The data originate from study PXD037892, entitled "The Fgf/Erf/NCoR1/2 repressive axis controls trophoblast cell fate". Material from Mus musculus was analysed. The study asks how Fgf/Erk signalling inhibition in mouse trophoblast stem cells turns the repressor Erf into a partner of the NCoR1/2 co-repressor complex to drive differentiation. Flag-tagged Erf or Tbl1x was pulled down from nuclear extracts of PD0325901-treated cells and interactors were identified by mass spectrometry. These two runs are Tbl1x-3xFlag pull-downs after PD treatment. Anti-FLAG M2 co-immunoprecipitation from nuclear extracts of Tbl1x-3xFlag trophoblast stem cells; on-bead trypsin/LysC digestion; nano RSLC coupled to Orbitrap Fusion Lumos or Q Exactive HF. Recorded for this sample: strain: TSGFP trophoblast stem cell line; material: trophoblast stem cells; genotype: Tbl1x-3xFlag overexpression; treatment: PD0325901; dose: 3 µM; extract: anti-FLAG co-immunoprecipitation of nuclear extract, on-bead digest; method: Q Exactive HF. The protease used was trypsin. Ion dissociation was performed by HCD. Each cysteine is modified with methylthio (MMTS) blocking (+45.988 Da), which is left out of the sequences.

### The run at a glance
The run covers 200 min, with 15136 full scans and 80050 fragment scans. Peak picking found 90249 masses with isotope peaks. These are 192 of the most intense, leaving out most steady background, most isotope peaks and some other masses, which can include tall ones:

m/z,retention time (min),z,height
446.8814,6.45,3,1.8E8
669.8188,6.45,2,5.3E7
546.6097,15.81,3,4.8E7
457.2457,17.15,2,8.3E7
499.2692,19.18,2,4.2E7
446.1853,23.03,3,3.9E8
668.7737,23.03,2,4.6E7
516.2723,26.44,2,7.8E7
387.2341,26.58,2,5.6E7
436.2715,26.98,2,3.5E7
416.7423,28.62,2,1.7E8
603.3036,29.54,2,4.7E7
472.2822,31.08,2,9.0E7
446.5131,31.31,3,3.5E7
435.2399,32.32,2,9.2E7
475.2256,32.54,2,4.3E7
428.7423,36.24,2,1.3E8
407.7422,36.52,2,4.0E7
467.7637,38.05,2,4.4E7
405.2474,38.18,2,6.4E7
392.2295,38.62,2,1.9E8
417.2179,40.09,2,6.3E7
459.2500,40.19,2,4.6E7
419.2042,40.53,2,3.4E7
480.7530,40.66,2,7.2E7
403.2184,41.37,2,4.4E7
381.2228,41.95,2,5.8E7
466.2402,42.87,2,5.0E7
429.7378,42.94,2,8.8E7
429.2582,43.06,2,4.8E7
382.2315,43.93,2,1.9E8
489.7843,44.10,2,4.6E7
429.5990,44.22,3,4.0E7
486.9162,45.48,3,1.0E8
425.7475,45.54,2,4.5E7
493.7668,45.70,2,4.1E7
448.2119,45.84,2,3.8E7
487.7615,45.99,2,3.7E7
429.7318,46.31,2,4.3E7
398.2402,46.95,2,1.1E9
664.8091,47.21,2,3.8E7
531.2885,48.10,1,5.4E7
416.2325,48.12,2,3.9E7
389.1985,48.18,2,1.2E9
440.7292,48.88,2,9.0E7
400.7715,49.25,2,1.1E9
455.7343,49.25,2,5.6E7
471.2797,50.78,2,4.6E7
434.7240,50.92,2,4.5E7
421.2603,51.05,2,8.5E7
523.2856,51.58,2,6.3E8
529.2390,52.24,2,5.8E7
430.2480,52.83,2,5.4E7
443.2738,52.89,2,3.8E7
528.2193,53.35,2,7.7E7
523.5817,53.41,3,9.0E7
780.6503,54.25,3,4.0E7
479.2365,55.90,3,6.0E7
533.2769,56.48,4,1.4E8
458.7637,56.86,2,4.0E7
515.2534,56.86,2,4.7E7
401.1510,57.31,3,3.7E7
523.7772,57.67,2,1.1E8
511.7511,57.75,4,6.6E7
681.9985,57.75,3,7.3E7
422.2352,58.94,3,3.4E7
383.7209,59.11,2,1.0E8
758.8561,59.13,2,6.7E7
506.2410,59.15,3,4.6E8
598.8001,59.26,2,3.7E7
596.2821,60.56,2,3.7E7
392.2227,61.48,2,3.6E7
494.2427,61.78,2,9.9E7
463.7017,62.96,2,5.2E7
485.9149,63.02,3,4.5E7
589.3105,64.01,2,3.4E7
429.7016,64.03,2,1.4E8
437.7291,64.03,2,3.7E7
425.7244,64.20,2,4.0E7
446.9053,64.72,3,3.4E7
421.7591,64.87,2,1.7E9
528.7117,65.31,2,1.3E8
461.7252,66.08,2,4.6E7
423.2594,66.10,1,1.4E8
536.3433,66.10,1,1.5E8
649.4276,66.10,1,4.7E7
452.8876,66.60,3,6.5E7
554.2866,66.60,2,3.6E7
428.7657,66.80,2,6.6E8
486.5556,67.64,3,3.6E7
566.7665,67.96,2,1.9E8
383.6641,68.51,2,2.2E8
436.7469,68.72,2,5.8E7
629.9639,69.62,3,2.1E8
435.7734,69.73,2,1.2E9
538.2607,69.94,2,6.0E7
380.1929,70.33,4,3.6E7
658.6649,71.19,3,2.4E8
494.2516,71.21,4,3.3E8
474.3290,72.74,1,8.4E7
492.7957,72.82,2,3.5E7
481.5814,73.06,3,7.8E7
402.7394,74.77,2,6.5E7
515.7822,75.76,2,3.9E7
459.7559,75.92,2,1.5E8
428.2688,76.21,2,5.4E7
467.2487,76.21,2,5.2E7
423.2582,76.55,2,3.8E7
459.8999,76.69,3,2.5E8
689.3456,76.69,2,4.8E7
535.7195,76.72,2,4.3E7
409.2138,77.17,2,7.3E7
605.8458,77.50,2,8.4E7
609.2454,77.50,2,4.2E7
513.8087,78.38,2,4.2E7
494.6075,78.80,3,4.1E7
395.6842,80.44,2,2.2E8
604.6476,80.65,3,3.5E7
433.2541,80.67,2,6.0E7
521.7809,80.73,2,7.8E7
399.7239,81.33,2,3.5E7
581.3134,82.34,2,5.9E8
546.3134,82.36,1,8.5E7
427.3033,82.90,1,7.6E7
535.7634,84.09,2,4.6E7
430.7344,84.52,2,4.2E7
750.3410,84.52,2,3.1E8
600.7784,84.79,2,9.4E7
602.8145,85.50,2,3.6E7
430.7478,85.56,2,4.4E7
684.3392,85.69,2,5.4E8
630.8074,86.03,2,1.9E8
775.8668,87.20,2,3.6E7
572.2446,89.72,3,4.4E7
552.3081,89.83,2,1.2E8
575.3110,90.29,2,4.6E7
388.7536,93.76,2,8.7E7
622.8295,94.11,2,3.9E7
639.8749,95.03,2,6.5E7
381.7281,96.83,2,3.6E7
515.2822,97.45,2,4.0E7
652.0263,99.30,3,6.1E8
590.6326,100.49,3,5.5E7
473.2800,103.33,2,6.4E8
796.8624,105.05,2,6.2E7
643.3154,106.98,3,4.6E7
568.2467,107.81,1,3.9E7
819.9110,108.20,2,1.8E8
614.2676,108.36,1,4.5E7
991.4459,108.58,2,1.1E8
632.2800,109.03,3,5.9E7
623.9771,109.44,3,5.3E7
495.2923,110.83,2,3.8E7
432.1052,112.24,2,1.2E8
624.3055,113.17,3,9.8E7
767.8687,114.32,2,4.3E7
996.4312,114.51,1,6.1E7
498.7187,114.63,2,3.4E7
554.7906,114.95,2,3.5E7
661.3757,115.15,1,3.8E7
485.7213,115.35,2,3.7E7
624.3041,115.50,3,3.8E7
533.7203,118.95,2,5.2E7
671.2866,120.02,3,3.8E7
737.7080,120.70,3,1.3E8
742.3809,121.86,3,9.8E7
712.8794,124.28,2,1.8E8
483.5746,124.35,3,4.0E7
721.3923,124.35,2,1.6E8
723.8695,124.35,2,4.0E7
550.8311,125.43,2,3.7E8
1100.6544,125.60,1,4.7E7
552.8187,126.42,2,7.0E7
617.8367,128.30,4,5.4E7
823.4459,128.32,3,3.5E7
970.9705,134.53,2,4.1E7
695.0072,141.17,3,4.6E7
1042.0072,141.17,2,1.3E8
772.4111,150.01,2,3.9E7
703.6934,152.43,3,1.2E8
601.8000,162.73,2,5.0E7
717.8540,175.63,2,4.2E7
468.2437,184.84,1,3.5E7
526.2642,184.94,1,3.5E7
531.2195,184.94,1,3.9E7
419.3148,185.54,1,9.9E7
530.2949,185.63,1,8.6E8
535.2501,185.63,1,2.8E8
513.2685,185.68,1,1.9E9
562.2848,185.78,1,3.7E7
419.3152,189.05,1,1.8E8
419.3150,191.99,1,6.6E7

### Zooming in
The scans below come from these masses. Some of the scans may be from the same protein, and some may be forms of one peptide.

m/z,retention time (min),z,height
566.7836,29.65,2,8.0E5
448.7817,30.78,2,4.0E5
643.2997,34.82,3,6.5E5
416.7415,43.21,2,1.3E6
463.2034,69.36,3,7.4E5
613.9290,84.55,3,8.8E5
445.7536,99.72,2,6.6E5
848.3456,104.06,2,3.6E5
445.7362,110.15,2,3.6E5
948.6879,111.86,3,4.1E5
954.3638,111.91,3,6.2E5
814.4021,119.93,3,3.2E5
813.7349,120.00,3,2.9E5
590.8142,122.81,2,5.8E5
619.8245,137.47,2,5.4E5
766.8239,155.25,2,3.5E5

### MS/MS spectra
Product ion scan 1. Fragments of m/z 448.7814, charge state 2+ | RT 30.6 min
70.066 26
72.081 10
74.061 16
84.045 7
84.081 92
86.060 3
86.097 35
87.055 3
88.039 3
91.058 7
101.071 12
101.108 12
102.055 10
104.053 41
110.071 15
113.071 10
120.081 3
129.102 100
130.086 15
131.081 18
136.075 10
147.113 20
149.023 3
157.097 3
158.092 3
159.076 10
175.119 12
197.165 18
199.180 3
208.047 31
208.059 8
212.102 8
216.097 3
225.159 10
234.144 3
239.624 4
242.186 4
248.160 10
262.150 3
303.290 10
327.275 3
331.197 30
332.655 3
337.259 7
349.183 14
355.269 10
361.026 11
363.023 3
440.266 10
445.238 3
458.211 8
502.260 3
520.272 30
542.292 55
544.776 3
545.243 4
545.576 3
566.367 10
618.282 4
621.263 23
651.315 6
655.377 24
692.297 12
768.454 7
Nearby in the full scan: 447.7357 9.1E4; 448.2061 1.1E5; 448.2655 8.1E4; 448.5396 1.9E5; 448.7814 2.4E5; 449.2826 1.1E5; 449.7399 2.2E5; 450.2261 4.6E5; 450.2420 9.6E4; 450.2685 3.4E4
Identified fragments:
* 147.113 = y1 +K
* 234.144 = y2 +S
* 331.197 = y3 +P
* 445.238 = y4 +N
* 542.292 = y5 +P
* 655.377 = y6 +I
* 768.454 = y7 +L
* 242.186 = b2 +KL
* 355.269 = b3 +I
* 566.367 = b5 +PN
* 129.102 = y1-H2O
* 130.086 = y1-NH3
* 225.159 = b2-NH3
* 337.259 = b3-H2O
* 101.108 = a1
* 327.275 = a3
* 440.266 = precursor-NH3++
* 70.066 = imm P
* 84.081 = imm K-NH3
* 86.097 = imm L/I
* 87.055 = imm N
Interpretation: KLIPNPSK (high, 99%)
Source protein: Ribonuclease P protein subunit p38 (Rpp38, Q80UU2)
Likely also present: ARDYDAMGSQTK (3+, m/z 448.21): y2 248.160, y5 520.272, b5 621.263, y6 651.315, b6 692.297

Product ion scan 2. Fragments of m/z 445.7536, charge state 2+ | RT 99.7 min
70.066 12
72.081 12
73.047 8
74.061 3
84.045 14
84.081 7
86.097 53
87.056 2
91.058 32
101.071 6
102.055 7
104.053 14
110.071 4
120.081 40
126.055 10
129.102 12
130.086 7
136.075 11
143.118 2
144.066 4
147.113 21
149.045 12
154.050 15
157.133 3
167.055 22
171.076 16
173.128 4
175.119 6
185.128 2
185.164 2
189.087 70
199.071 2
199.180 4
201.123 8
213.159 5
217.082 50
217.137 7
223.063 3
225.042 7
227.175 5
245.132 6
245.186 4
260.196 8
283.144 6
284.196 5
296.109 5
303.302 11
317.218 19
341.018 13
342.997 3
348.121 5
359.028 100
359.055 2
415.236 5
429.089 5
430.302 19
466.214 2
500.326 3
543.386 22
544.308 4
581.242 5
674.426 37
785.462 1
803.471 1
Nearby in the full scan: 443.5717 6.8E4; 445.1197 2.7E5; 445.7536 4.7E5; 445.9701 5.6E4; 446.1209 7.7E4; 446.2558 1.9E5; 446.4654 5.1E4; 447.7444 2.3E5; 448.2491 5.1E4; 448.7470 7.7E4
Identified fragments:
* 147.113 = y1 +K
* 260.196 = y2 +L
* 317.218 = y3 +G
* 430.302 = y4 +L
* 543.386 = y5 +L
* 674.426 = y6 +M
* 803.471 = y7 +E
* 217.082 = b2 +SE
* 348.121 = b3 +M
* 129.102 = y1-H2O
* 130.086 = y1-NH3
* 785.462 = y7-H2O
* 199.071 = b2-H2O
* 189.087 = a2
* 199.180 = internal LL-CO
* 217.137 = internal ML-CO
* 227.175 = internal LL
* 245.132 = internal ML
* 284.196 = internal LLG
* 415.236 = internal MLLG
* 84.045 = imm E-H2O
* 84.081 = imm K-NH3
* 86.097 = imm L/I
* 102.055 = imm E
* 104.053 = imm M
Interpretation: SEMLLGLK (high, 99%)
Source protein: Shugoshin 2A (Sgo2a, Q7TSY8)

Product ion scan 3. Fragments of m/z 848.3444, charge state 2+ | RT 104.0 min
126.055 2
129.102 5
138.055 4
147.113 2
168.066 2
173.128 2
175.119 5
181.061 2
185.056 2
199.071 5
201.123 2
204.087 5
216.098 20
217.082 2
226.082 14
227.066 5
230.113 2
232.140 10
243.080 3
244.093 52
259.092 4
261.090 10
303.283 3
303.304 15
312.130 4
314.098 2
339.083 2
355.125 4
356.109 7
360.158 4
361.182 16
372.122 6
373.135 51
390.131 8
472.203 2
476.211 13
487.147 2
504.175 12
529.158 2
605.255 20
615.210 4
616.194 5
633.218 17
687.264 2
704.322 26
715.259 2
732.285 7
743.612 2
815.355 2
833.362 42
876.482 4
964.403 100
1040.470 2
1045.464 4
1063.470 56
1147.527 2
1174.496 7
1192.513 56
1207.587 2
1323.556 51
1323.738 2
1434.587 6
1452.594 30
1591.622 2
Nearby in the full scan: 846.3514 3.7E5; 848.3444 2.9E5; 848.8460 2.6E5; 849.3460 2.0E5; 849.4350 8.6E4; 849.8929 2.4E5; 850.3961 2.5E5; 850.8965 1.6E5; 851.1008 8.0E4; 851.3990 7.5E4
Identified fragments:
* 175.119 = y1 +R
* 232.140 = y2 +G
* 361.182 = y3 +E
* 476.211 = y4 +D
* 605.255 = y5 +E
* 704.322 = y6 +V
* 833.362 = y7 +E
* 964.403 = y8 +M
* 1063.470 = y9 +V
* 1192.513 = y10 +E
* 1323.556 = y11 +M
* 1452.594 = y12 +E
* 244.093 = b2 +NE
* 373.135 = b3 +E
* 504.175 = b4 +M
* 633.218 = b5 +E
* 732.285 = b6 +V
* 815.355 = y7-H2O
* 1045.464 = y9-H2O
* 1174.496 = y10-H2O
* 1434.587 = y12-H2O
* 226.082 = b2-H2O
* 227.066 = b2-NH3
* 355.125 = b3-H2O
* 356.109 = b3-NH3
* 487.147 = b4-NH3
* 615.210 = b5-H2O
* 616.194 = b5-NH3
* 715.259 = b6-NH3
* 216.098 = a2
* 243.080 = internal EM-H2O
* 259.092 = internal EE
* 261.090 = internal EM
* 360.158 = internal MEV
* 372.122 = internal EEM-H2O
* 390.131 = internal EEM
Interpretation: NEEMEVMEVEDEGR (high, 99%)
Source protein: Microfibrillar-associated protein 1A (Mfap1a, C0HKD8)

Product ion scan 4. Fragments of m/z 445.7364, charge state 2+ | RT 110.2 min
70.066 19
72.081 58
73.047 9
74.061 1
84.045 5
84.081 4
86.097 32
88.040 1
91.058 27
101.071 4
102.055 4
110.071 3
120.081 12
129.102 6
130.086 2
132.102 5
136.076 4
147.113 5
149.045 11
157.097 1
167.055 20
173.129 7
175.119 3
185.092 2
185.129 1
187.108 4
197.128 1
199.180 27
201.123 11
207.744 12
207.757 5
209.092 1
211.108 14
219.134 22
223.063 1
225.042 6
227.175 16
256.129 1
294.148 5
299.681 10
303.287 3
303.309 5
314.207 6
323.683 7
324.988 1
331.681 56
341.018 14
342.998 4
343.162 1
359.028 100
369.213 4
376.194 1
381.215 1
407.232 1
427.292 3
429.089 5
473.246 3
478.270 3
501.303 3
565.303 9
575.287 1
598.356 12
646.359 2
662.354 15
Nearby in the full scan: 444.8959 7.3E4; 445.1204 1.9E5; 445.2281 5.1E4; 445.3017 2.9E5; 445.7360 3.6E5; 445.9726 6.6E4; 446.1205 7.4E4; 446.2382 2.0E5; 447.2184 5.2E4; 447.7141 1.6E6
Identified fragments:
* 147.113 = y1 +K
* 294.148 = y2 +M(+15.99)
* 407.232 = y3 +L
* 478.270 = y4 +A
* 565.303 = y5 +S
* 662.354 = y6 +P
* 331.681 = y6++
* 381.215 = y7++ +V
* 129.102 = y1-H2O
* 130.086 = y1-NH3
* 501.303 = y5-CH4SO
* 598.356 = y6-CH4SO
* 299.681 = y6-CH4SO++
* 211.108 = b2-H2O
* 102.055 = a1
* 201.123 = a2
* 256.129 = internal PSA
* 369.213 = internal PSAL
* 70.066 = imm P
* 72.081 = imm V
* 84.081 = imm K-NH3
* 86.097 = imm L/I
Interpretation: (+42.01)-SVPSALM(+15.99)K (high, 99%)
Source protein: Microfibrillar-associated protein 1A (Mfap1a, C0HKD8)

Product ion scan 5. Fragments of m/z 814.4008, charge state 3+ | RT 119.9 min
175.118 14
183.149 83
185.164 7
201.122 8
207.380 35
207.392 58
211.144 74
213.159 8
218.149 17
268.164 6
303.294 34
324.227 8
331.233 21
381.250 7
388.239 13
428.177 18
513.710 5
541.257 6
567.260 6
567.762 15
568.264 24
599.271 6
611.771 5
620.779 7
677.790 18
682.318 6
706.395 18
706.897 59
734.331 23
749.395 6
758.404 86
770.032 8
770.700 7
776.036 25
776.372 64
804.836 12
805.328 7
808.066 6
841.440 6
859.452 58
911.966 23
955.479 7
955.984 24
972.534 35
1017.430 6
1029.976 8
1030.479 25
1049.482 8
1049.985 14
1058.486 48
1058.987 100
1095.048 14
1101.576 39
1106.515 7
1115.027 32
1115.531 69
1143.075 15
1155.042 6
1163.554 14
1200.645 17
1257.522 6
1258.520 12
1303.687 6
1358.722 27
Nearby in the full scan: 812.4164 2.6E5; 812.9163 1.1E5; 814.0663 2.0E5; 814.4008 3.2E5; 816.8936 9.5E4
Identified fragments:
* 218.149 = y2 +AK
* 331.233 = y3 +L
* 758.404 = y7
* 859.452 = y8 +T
* 972.534 = y9 +I
* 1101.576 = y10 +E
* 1200.645 = y11 +V
* 1358.722 = y13 +GT
* 911.966 = y17++
* 955.479 = y18++ +S
* 1029.976 = y19++ +C
* 1058.486 = y20++ +G
* 1115.027 = y21++ +L
* 1163.554 = y22++ +P
* 776.036 = y22+++
* 211.144 = b2 +LP
* 324.227 = b3 +L
* 381.250 = b4 +G
* 734.331 = b14++
* 201.122 = y2-NH3
* 841.440 = y8-H2O
* 1049.482 = y20-H2O++
* 1106.515 = y21-NH3++
* 1155.042 = y22-NH3++
* 599.271 = b6-H2O
* 183.149 = a2
* 268.164 = internal PLG
* 428.177 = internal PNTD
* 541.257 = internal PNTDL
* 776.372 = y22+++ M+1
* 955.984 = y18++ M+1
* 1030.479 = y19++ M+1
* 1049.985 = y20-H2O++ M+1
* 1058.987 = y20++ M+1
* 1115.531 = y21++ M+1
Interpretation: LPLGCSPETHGTVEITPNTDLAK selected as M+2 (high, 99%)
Source protein: Shugoshin 2A (Sgo2a, Q7TSY8)

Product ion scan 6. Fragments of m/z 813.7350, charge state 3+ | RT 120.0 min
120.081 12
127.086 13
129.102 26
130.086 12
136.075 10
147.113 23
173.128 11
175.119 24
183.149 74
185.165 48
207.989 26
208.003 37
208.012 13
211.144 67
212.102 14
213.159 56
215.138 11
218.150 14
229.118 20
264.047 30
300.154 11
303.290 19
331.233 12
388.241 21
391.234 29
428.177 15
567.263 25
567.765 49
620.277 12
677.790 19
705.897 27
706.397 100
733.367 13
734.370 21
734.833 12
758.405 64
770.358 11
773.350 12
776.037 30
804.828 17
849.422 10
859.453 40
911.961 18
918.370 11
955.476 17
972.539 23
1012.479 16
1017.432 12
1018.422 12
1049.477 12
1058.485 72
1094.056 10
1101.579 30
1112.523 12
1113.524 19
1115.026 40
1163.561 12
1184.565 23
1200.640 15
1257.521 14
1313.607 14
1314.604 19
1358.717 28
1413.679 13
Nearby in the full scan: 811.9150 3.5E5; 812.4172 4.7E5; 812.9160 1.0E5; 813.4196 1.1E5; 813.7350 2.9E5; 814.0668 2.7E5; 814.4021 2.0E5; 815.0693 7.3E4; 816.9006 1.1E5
Identified fragments:
* 147.113 = y1 +K
* 218.150 = y2 +A
* 331.233 = y3 +L
* 758.405 = y7
* 859.453 = y8 +T
* 972.539 = y9 +I
* 1101.579 = y10 +E
* 1200.640 = y11 +V
* 1358.717 = y13 +GT
* 911.961 = y17++
* 955.476 = y18++ +S
* 1058.485 = y20++ +GC
* 1115.026 = y21++ +L
* 1163.561 = y22++ +P
* 776.037 = y22+++
* 211.144 = b2 +LP
* 620.277 = b12++
* 129.102 = y1-H2O
* 130.086 = y1-NH3
* 1049.477 = y20-H2O++
* 183.149 = a2
* 300.154 = internal DLA
* 428.177 = internal PNTD
Interpretation: LPLGCSPETHGTVEITPNTDLAK (high, 99%)
Source protein: Shugoshin 2A (Sgo2a, Q7TSY8)

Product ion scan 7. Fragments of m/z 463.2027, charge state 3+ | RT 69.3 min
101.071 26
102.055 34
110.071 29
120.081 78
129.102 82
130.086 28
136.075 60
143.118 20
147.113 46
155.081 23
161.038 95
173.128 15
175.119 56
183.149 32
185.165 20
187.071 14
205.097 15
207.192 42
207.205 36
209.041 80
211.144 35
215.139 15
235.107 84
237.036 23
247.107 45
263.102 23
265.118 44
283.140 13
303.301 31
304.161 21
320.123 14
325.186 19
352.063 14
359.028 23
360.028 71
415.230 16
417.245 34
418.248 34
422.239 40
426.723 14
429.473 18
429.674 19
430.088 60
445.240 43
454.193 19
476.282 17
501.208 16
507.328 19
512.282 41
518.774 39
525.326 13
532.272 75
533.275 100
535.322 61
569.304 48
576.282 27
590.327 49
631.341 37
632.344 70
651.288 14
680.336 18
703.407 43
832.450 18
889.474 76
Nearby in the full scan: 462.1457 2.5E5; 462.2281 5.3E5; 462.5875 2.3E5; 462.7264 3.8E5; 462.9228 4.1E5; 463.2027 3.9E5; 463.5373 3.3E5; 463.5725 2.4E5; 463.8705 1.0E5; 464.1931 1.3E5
Identified fragments:
* 147.113 = y1 +K
* 476.282 = y4 +SNK
* 590.327 = y5 +N
* 703.407 = y6 +I
* 832.450 = y7 +E
* 889.474 = y8 +G
* 445.240 = y8++
* 518.774 = y9++ +F
* 576.282 = y10++ +D
* 237.036 = b2 +SC
* 352.063 = b3 +D
* 129.102 = y1-H2O
* 130.086 = y1-NH3
* 209.041 = a2
* 320.123 = internal DFG
* 102.055 = imm E
* 120.081 = imm F
Interpretation: SCDFGEINSNKK (high, 99%)
Source protein: Shugoshin 2A (Sgo2a, Q7TSY8)

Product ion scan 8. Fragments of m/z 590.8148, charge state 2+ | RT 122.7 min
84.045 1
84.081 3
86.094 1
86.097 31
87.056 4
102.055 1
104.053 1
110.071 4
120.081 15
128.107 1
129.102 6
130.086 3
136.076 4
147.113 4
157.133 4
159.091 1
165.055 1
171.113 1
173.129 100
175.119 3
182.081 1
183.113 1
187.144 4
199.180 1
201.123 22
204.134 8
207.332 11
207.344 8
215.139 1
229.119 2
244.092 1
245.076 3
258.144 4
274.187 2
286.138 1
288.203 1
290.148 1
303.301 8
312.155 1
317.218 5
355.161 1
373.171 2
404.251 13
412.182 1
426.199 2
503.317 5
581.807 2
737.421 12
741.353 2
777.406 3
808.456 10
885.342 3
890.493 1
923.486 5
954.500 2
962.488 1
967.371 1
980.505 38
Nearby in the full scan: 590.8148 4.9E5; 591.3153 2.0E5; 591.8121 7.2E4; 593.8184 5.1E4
Identified fragments:
* 147.113 = y1 +K
* 204.134 = y2 +G
* 317.218 = y3 +L
* 404.251 = y4 +S
* 503.317 = y5 +V
* 737.421 = y7 +FS
* 808.456 = y8 +A
* 923.486 = y9 +D
* 980.505 = y10 +G
* 201.123 = b2 +SL
* 258.144 = b3 +G
* 373.171 = b4 +D
* 129.102 = y1-H2O
* 130.086 = y1-NH3
* 962.488 = y10-H2O
* 183.113 = b2-H2O
* 355.161 = b4-H2O
* 426.199 = b5-H2O
* 173.129 = a2
* 581.807 = precursor-H2O++
* 171.113 = internal LG
* 244.092 = internal GDA
* 286.138 = internal LGD
* 84.081 = imm K-NH3
* 86.097 = imm L/I
* 120.081 = imm F
Interpretation: SLGDAFSVSLGK (high, 99%)
Source protein: Shugoshin 2A (Sgo2a, Q7TSY8)

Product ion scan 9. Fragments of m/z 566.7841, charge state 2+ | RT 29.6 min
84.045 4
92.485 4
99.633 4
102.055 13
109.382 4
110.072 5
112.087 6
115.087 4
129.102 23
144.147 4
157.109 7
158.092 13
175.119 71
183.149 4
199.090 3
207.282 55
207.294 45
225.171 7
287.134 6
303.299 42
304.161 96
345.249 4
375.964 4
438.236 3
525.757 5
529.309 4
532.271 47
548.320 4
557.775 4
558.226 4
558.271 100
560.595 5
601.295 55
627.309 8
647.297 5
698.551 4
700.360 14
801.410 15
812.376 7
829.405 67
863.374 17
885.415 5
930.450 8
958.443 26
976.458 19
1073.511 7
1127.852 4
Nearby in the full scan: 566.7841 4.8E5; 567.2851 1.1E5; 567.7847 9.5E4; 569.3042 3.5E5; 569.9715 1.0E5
Identified fragments:
* 175.119 = y1 +R
* 304.161 = y2 +E
* 532.271 = y4 +VE
* 647.297 = y5 +D
* 863.374 = y7 +SE
* 976.458 = y8 +I
* 601.295 = b5
* 700.360 = b6 +V
* 829.405 = b7 +E
* 958.443 = b8 +E
* 157.109 = y1-H2O
* 158.092 = y1-NH3
* 287.134 = y2-NH3
* 812.376 = b7-NH3
* 801.410 = a7
* 930.450 = a8
* 557.775 = precursor-H2O++
* 558.271 = precursor-NH3++
* 84.045 = imm E-H2O
* 102.055 = imm E
* 112.087 = imm R-NH3
Interpretation: RISEDVEER (high, 99%)
Source protein: Microfibrillar-associated protein 1A (Mfap1a, C0HKD8)

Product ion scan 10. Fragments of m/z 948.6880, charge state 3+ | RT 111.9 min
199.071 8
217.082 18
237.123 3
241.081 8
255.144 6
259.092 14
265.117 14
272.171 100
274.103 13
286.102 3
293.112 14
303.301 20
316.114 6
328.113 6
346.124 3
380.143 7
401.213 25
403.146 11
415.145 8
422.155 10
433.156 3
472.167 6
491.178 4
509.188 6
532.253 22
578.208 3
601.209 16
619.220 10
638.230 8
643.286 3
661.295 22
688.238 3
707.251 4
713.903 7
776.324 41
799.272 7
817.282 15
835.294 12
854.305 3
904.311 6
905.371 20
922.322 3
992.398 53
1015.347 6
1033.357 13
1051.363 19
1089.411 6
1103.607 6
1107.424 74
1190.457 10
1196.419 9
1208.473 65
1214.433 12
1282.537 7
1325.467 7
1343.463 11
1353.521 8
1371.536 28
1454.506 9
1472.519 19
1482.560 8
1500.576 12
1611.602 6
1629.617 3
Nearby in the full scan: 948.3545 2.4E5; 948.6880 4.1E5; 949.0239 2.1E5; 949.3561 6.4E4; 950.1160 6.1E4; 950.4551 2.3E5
Identified fragments:
* 272.171 = y2 +PR
* 401.213 = y3 +E
* 532.253 = y4 +M
* 661.295 = y5 +E
* 776.324 = y6 +D
* 905.371 = y7 +E
* 992.398 = y8 +S
* 1107.424 = y9 +D
* 1208.473 = y10 +T
* 1371.536 = y11 +Y
* 1500.576 = y12 +E
* 1629.617 = y13 +E
* 274.103 = b3 +SGE
* 403.146 = b4 +E
* 619.220 = b6 +SE
* 835.294 = b8 +SE
* 922.322 = b9 +S
* 1051.363 = b10 +E
* 1214.433 = b11 +Y
* 1343.463 = b12 +E
* 1472.519 = b13 +E
* 255.144 = y2-NH3
* 643.286 = y5-H2O
* 1089.411 = y9-H2O
* 1190.457 = y10-H2O
* 1353.521 = y11-H2O
* 1482.560 = y12-H2O
* 1611.602 = y13-H2O
* 472.167 = b5-H2O
* 601.209 = b6-H2O
* 688.238 = b7-H2O
* 817.282 = b8-H2O
* 904.311 = b9-H2O
* 1033.357 = b10-H2O
* 1196.419 = b11-H2O
* 1325.467 = b12-H2O
* 1454.506 = b13-H2O
* 199.071 = internal ES-H2O
* 217.082 = internal ES
* 237.123 = internal YT-CO
* 241.081 = internal EE-H2O
* 259.092 = internal EE
* 265.117 = internal YT
* 293.112 = internal EY
* 316.114 = internal GEE
* 328.113 = internal EES-H2O
* 346.124 = internal EES
* 380.143 = internal SEY
* 422.155 = internal EYE
* 433.156 = internal ESES
* 509.188 = internal ESEY
Interpretation: SGEESESESEYEEYTDSEDEMEPR selected as M+1 (high, 98%)
Source protein: Microfibrillar-associated protein 1A (Mfap1a, C0HKD8)

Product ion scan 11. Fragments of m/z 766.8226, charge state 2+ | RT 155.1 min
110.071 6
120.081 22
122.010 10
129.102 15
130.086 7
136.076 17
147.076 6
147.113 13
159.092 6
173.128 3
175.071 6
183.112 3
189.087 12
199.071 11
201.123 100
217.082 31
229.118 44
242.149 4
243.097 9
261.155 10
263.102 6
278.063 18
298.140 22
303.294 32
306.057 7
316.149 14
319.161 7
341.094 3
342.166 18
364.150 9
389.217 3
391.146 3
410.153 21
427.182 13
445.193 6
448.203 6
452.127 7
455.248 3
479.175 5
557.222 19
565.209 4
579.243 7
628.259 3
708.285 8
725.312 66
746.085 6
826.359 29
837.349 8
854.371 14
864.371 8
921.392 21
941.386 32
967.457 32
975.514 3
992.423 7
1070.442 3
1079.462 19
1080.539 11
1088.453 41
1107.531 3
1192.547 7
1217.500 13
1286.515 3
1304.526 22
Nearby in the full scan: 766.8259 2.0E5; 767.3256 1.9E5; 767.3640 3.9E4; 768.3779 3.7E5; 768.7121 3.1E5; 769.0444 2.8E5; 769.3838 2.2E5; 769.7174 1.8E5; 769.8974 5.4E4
Identified fragments:
* 147.113 = y1 +K
* 261.155 = y2 +N
* 410.153 = y3 +C
* 557.222 = y4 +F
* 628.259 = y5 +A
* 725.312 = y6 +P
* 826.359 = y7 +T
* 941.386 = y8 +D
* 1088.453 = y9 +F
* 1217.500 = y10 +E
* 1304.526 = y11 +S
* 229.118 = b2 +DL
* 316.149 = b3 +S
* 445.193 = b4 +E
* 129.102 = y1-H2O
* 130.086 = y1-NH3
* 708.285 = y6-NH3
* 1070.442 = y9-H2O
* 1286.515 = y11-H2O
* 298.140 = b3-H2O
* 427.182 = b4-H2O
* 201.123 = a2
* 189.087 = internal SE-CO
* 199.071 = internal SE-H2O
* 217.082 = internal SE
* 263.102 = internal FD
* 364.150 = internal SEF
* 479.175 = internal SEFD
* 120.081 = imm F
Interpretation: DLSEFDTPAFCNK (high, 99%)
Source protein: Shugoshin 2A (Sgo2a, Q7TSY8)

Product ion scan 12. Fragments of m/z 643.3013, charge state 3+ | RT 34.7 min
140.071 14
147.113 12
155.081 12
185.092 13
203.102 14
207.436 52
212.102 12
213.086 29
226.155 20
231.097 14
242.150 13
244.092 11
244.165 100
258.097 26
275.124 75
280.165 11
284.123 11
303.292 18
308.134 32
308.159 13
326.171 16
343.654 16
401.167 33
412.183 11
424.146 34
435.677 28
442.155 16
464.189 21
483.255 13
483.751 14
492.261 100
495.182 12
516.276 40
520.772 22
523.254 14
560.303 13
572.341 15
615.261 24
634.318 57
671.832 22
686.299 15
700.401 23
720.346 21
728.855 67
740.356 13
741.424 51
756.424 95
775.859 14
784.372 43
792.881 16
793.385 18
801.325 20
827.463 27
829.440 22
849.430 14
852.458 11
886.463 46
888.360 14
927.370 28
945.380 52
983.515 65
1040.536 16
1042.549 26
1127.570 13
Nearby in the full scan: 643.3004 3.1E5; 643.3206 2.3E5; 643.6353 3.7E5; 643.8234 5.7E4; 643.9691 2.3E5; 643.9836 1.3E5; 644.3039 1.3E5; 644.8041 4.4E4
Identified fragments:
* 147.113 = y1 +K
* 244.165 = y2 +P
* 572.341 = y5 +TNL
* 700.401 = y6 +Q
* 829.440 = y7 +E
* 886.463 = y8 +G
* 983.515 = y9 +P
* 492.261 = y9++
* 1040.536 = y10 +G
* 520.772 = y10++
* 1127.570 = y11 +S
* 275.124 = b2 +HH
* 615.261 = b5 +PNE
* 308.134 = b5++
* 686.299 = b6 +A
* 343.654 = b6++
* 801.325 = b7 +D
* 401.167 = b7++
* 888.360 = b8 +S
* 945.380 = b9 +G
* 226.155 = y2-H2O
* 483.255 = y9-H2O++
* 483.751 = y9-NH3++
* 435.677 = b8-H2O++
* 927.370 = b9-H2O
* 464.189 = b9-H2O++
* 155.081 = internal GP
* 212.102 = internal PN
* 284.123 = internal PGE
* 412.183 = internal PNEA
Interpretation: HHPNEADSGPGEQTNLPK (high, 99%)
Source protein: Shugoshin 2A (Sgo2a, Q7TSY8)
Likely also present: QDGGTAPVAASSPK (2+, m/z 643.32): b2 244.092, y6 560.303, y8 756.424, y9 827.463, y12 1042.549

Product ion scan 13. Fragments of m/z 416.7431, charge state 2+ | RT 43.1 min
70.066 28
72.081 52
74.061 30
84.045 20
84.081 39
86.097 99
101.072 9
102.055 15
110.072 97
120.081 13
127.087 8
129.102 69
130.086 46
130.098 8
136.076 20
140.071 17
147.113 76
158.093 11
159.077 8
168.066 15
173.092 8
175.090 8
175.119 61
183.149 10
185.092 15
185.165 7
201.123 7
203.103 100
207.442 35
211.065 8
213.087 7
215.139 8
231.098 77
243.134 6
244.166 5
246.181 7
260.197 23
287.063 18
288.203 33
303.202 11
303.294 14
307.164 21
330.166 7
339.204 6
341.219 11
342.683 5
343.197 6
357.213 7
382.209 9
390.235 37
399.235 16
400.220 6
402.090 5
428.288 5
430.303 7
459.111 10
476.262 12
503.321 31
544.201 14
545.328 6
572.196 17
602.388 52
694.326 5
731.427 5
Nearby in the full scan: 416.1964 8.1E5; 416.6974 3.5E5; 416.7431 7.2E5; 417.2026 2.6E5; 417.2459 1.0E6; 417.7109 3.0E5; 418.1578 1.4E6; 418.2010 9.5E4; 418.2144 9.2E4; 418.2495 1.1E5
Identified fragments:
* 147.113 = y1 +K
* 246.181 = y2 +V
* 303.202 = y3 +G
* 390.235 = y4 +S
* 503.321 = y5 +I
* 602.388 = y6 +V
* 731.427 = y7 +E
* 231.098 = b2 +TE
* 330.166 = b3 +V
* 129.102 = y1-H2O
* 130.086 = y1-NH3
* 357.213 = y7-H2O++
* 213.087 = b2-H2O
* 74.061 = a1
* 203.103 = a2
* 201.123 = internal IS
* 72.081 = imm V
* 84.045 = imm E-H2O
* 84.081 = imm K-NH3
* 86.097 = imm L/I
* 102.055 = imm E
Interpretation: TEVISGVK (high, 99%)
Source protein: Shugoshin 2A (Sgo2a, Q7TSY8)

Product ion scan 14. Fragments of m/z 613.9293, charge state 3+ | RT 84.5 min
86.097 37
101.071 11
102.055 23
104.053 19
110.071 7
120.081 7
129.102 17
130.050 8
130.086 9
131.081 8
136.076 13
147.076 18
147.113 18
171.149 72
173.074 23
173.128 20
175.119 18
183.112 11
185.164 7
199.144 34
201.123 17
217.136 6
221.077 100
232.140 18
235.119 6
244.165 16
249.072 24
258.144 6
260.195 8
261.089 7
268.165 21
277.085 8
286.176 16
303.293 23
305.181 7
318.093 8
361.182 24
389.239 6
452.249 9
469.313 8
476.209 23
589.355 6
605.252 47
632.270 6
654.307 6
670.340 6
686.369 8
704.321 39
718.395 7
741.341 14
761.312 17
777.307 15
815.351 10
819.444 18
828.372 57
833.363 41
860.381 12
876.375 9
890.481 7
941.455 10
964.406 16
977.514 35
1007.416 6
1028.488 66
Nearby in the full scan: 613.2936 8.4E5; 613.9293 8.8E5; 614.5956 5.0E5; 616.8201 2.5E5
Relative to scan 3, the neutral mass is about 144.09 Da heavier. Recurring here: that scan's y1, y2, y3, y4, y5, y6 and y7.
Identified fragments:
* 175.119 = y1 +R
* 232.140 = y2 +G
* 361.182 = y3 +E
* 476.209 = y4 +D
* 605.252 = y5 +E
* 704.321 = y6 +V
* 833.363 = y7 +E
* 632.270 = b5
* 761.312 = b6 +E
* 860.381 = b7 +V
* 1007.416 = b8 +M(+15.99)
* 815.351 = y7-H2O
* 102.055 = imm E
* 104.053 = imm M
Interpretation: KNEEMEVM(+15.99)EVEDEGR (low, 60%); or KNEEM(+15.99)EVMEVEDEGR (low, 40%)
Localization is not certain.
Source protein: Microfibrillar-associated protein 1A (Mfap1a, C0HKD8)
Likely also present: VVSISSSDFSAK (2+, m/z 613.82): y1 147.113, b2 199.144, b3 286.176, y3 305.181, y4 452.249, y6 654.307, y7 741.341, y8 828.372, y9 941.455, y10 1028.488

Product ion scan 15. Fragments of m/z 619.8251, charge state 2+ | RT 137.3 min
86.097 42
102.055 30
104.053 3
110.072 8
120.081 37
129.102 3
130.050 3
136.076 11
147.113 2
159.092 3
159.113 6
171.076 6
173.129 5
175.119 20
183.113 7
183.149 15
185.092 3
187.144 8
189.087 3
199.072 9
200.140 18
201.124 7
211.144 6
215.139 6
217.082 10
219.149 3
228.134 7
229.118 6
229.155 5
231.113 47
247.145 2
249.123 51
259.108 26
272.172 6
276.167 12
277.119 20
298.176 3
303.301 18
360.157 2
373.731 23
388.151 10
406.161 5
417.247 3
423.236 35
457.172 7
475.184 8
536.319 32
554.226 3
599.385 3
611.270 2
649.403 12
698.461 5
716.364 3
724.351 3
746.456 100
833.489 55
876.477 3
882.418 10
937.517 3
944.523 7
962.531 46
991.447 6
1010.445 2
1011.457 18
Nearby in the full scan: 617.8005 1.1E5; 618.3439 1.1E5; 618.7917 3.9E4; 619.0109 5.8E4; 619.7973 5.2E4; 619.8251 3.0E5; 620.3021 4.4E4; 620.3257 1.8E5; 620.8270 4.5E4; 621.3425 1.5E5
Identified fragments:
* 175.119 = y1 +R
* 276.167 = y2 +T
* 423.236 = y3 +F
* 536.319 = y4 +L
* 649.403 = y5 +L
* 746.456 = y6 +P
* 373.731 = y6++
* 833.489 = y7 +S
* 417.247 = y7++
* 962.531 = y8 +E
* 277.119 = b2 +EF
* 406.161 = b3 +E
* 944.523 = y8-H2O
* 259.108 = b2-H2O
* 388.151 = b3-H2O
* 475.184 = b4-H2O
* 102.055 = a1
* 249.123 = a2
* 183.149 = internal PL-CO
* 185.092 = internal SP
* 189.087 = internal ES-CO
* 199.072 = internal ES-H2O
* 211.144 = internal PL
* 217.082 = internal ES
* 298.176 = internal SPL
* 86.097 = imm L/I
* 120.081 = imm F
Interpretation: EFESPLLFTR (high, 99%)
Source protein: Shugoshin 2A (Sgo2a, Q7TSY8)

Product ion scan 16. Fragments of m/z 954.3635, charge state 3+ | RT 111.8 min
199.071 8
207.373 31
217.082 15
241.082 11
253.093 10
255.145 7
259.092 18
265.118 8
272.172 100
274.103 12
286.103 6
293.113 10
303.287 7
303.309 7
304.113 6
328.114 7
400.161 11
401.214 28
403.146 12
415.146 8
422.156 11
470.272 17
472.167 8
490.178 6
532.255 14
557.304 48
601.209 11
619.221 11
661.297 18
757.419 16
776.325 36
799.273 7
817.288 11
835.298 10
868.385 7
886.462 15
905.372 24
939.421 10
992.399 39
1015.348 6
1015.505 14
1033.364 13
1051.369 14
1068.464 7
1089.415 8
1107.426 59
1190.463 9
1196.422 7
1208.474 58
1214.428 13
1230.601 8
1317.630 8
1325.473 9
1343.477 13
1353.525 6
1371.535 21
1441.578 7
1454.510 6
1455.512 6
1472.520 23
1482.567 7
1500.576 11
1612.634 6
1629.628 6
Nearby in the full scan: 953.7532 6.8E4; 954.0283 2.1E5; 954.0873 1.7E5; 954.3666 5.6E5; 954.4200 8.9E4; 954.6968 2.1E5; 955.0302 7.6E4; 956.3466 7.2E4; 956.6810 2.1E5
Identified fragments:
* 272.172 = y2 +PR
* 401.214 = y3 +E
* 274.103 = b3 +SGE
* 403.146 = b4 +E
* 490.178 = b5 +S
* 619.221 = b6 +E
* 835.298 = b8 +SE
* 1051.369 = b10 +SE
* 1214.428 = b11 +Y
* 1343.477 = b12 +E
* 1472.520 = b13 +E
* 255.145 = y2-NH3
* 472.167 = b5-H2O
* 601.209 = b6-H2O
* 817.288 = b8-H2O
* 1033.364 = b10-H2O
* 1196.422 = b11-H2O
* 1325.473 = b12-H2O
* 1454.510 = b13-H2O
* 286.103 = internal SES-H2O
* 304.113 = internal SES
* 422.156 = internal EYE
* 1455.512 = b13-H2O M+1
Interpretation: SGEESESESEYEEYTDSEDEM(+15.99)EPR selected as M+2 (fairly high, 90%)
Source protein: Microfibrillar-associated protein 1A (Mfap1a, C0HKD8)

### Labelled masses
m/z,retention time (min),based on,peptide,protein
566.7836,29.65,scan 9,RISEDVEER,Mfap1a
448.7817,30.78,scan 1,KLIPNPSK,Rpp38
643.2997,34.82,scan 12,HHPNEADSGPGEQTNLPK,Sgo2a
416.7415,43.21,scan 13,TEVISGVK,Sgo2a
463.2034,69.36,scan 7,SCDFGEINSNKK,Sgo2a
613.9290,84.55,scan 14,KNEEMEVM(+15.99)EVEDEGR (site uncertain),Mfap1a
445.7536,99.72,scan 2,SEMLLGLK,Sgo2a
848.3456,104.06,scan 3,NEEMEVMEVEDEGR,Mfap1a
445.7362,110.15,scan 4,(+42.01)-SVPSALM(+15.99)K,Mfap1a
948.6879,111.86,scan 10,SGEESESESEYEEYTDSEDEMEPR selected as M+1,Mfap1a
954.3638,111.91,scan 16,SGEESESESEYEEYTDSEDEM(+15.99)EPR selected as M+2,Mfap1a
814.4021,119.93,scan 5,LPLGCSPETHGTVEITPNTDLAK selected as M+2,Sgo2a
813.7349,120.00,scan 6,LPLGCSPETHGTVEITPNTDLAK,Sgo2a
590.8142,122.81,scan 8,SLGDAFSVSLGK,Sgo2a
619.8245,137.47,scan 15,EFESPLLFTR,Sgo2a
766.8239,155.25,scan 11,DLSEFDTPAFCNK,Sgo2a

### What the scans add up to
- Scans 2, 5, 6, 7, 8, 11, 12, 13 and 15: 8 peptides of Shugoshin 2A (Sgo2a, Q7TSY8). These scans cover residues 645-654, 698-705, 736-748, 758-765, 857-868, 924-941, 950-961 and 982-1004 of its 1164 residues.
- Scans 3, 4, 9, 10, 14 and 16: 5 peptides of Microfibrillar-associated protein 1A (Mfap1a, C0HKD8). These scans cover residues 2-9, 92-100 and 160-198 of its 439 residues.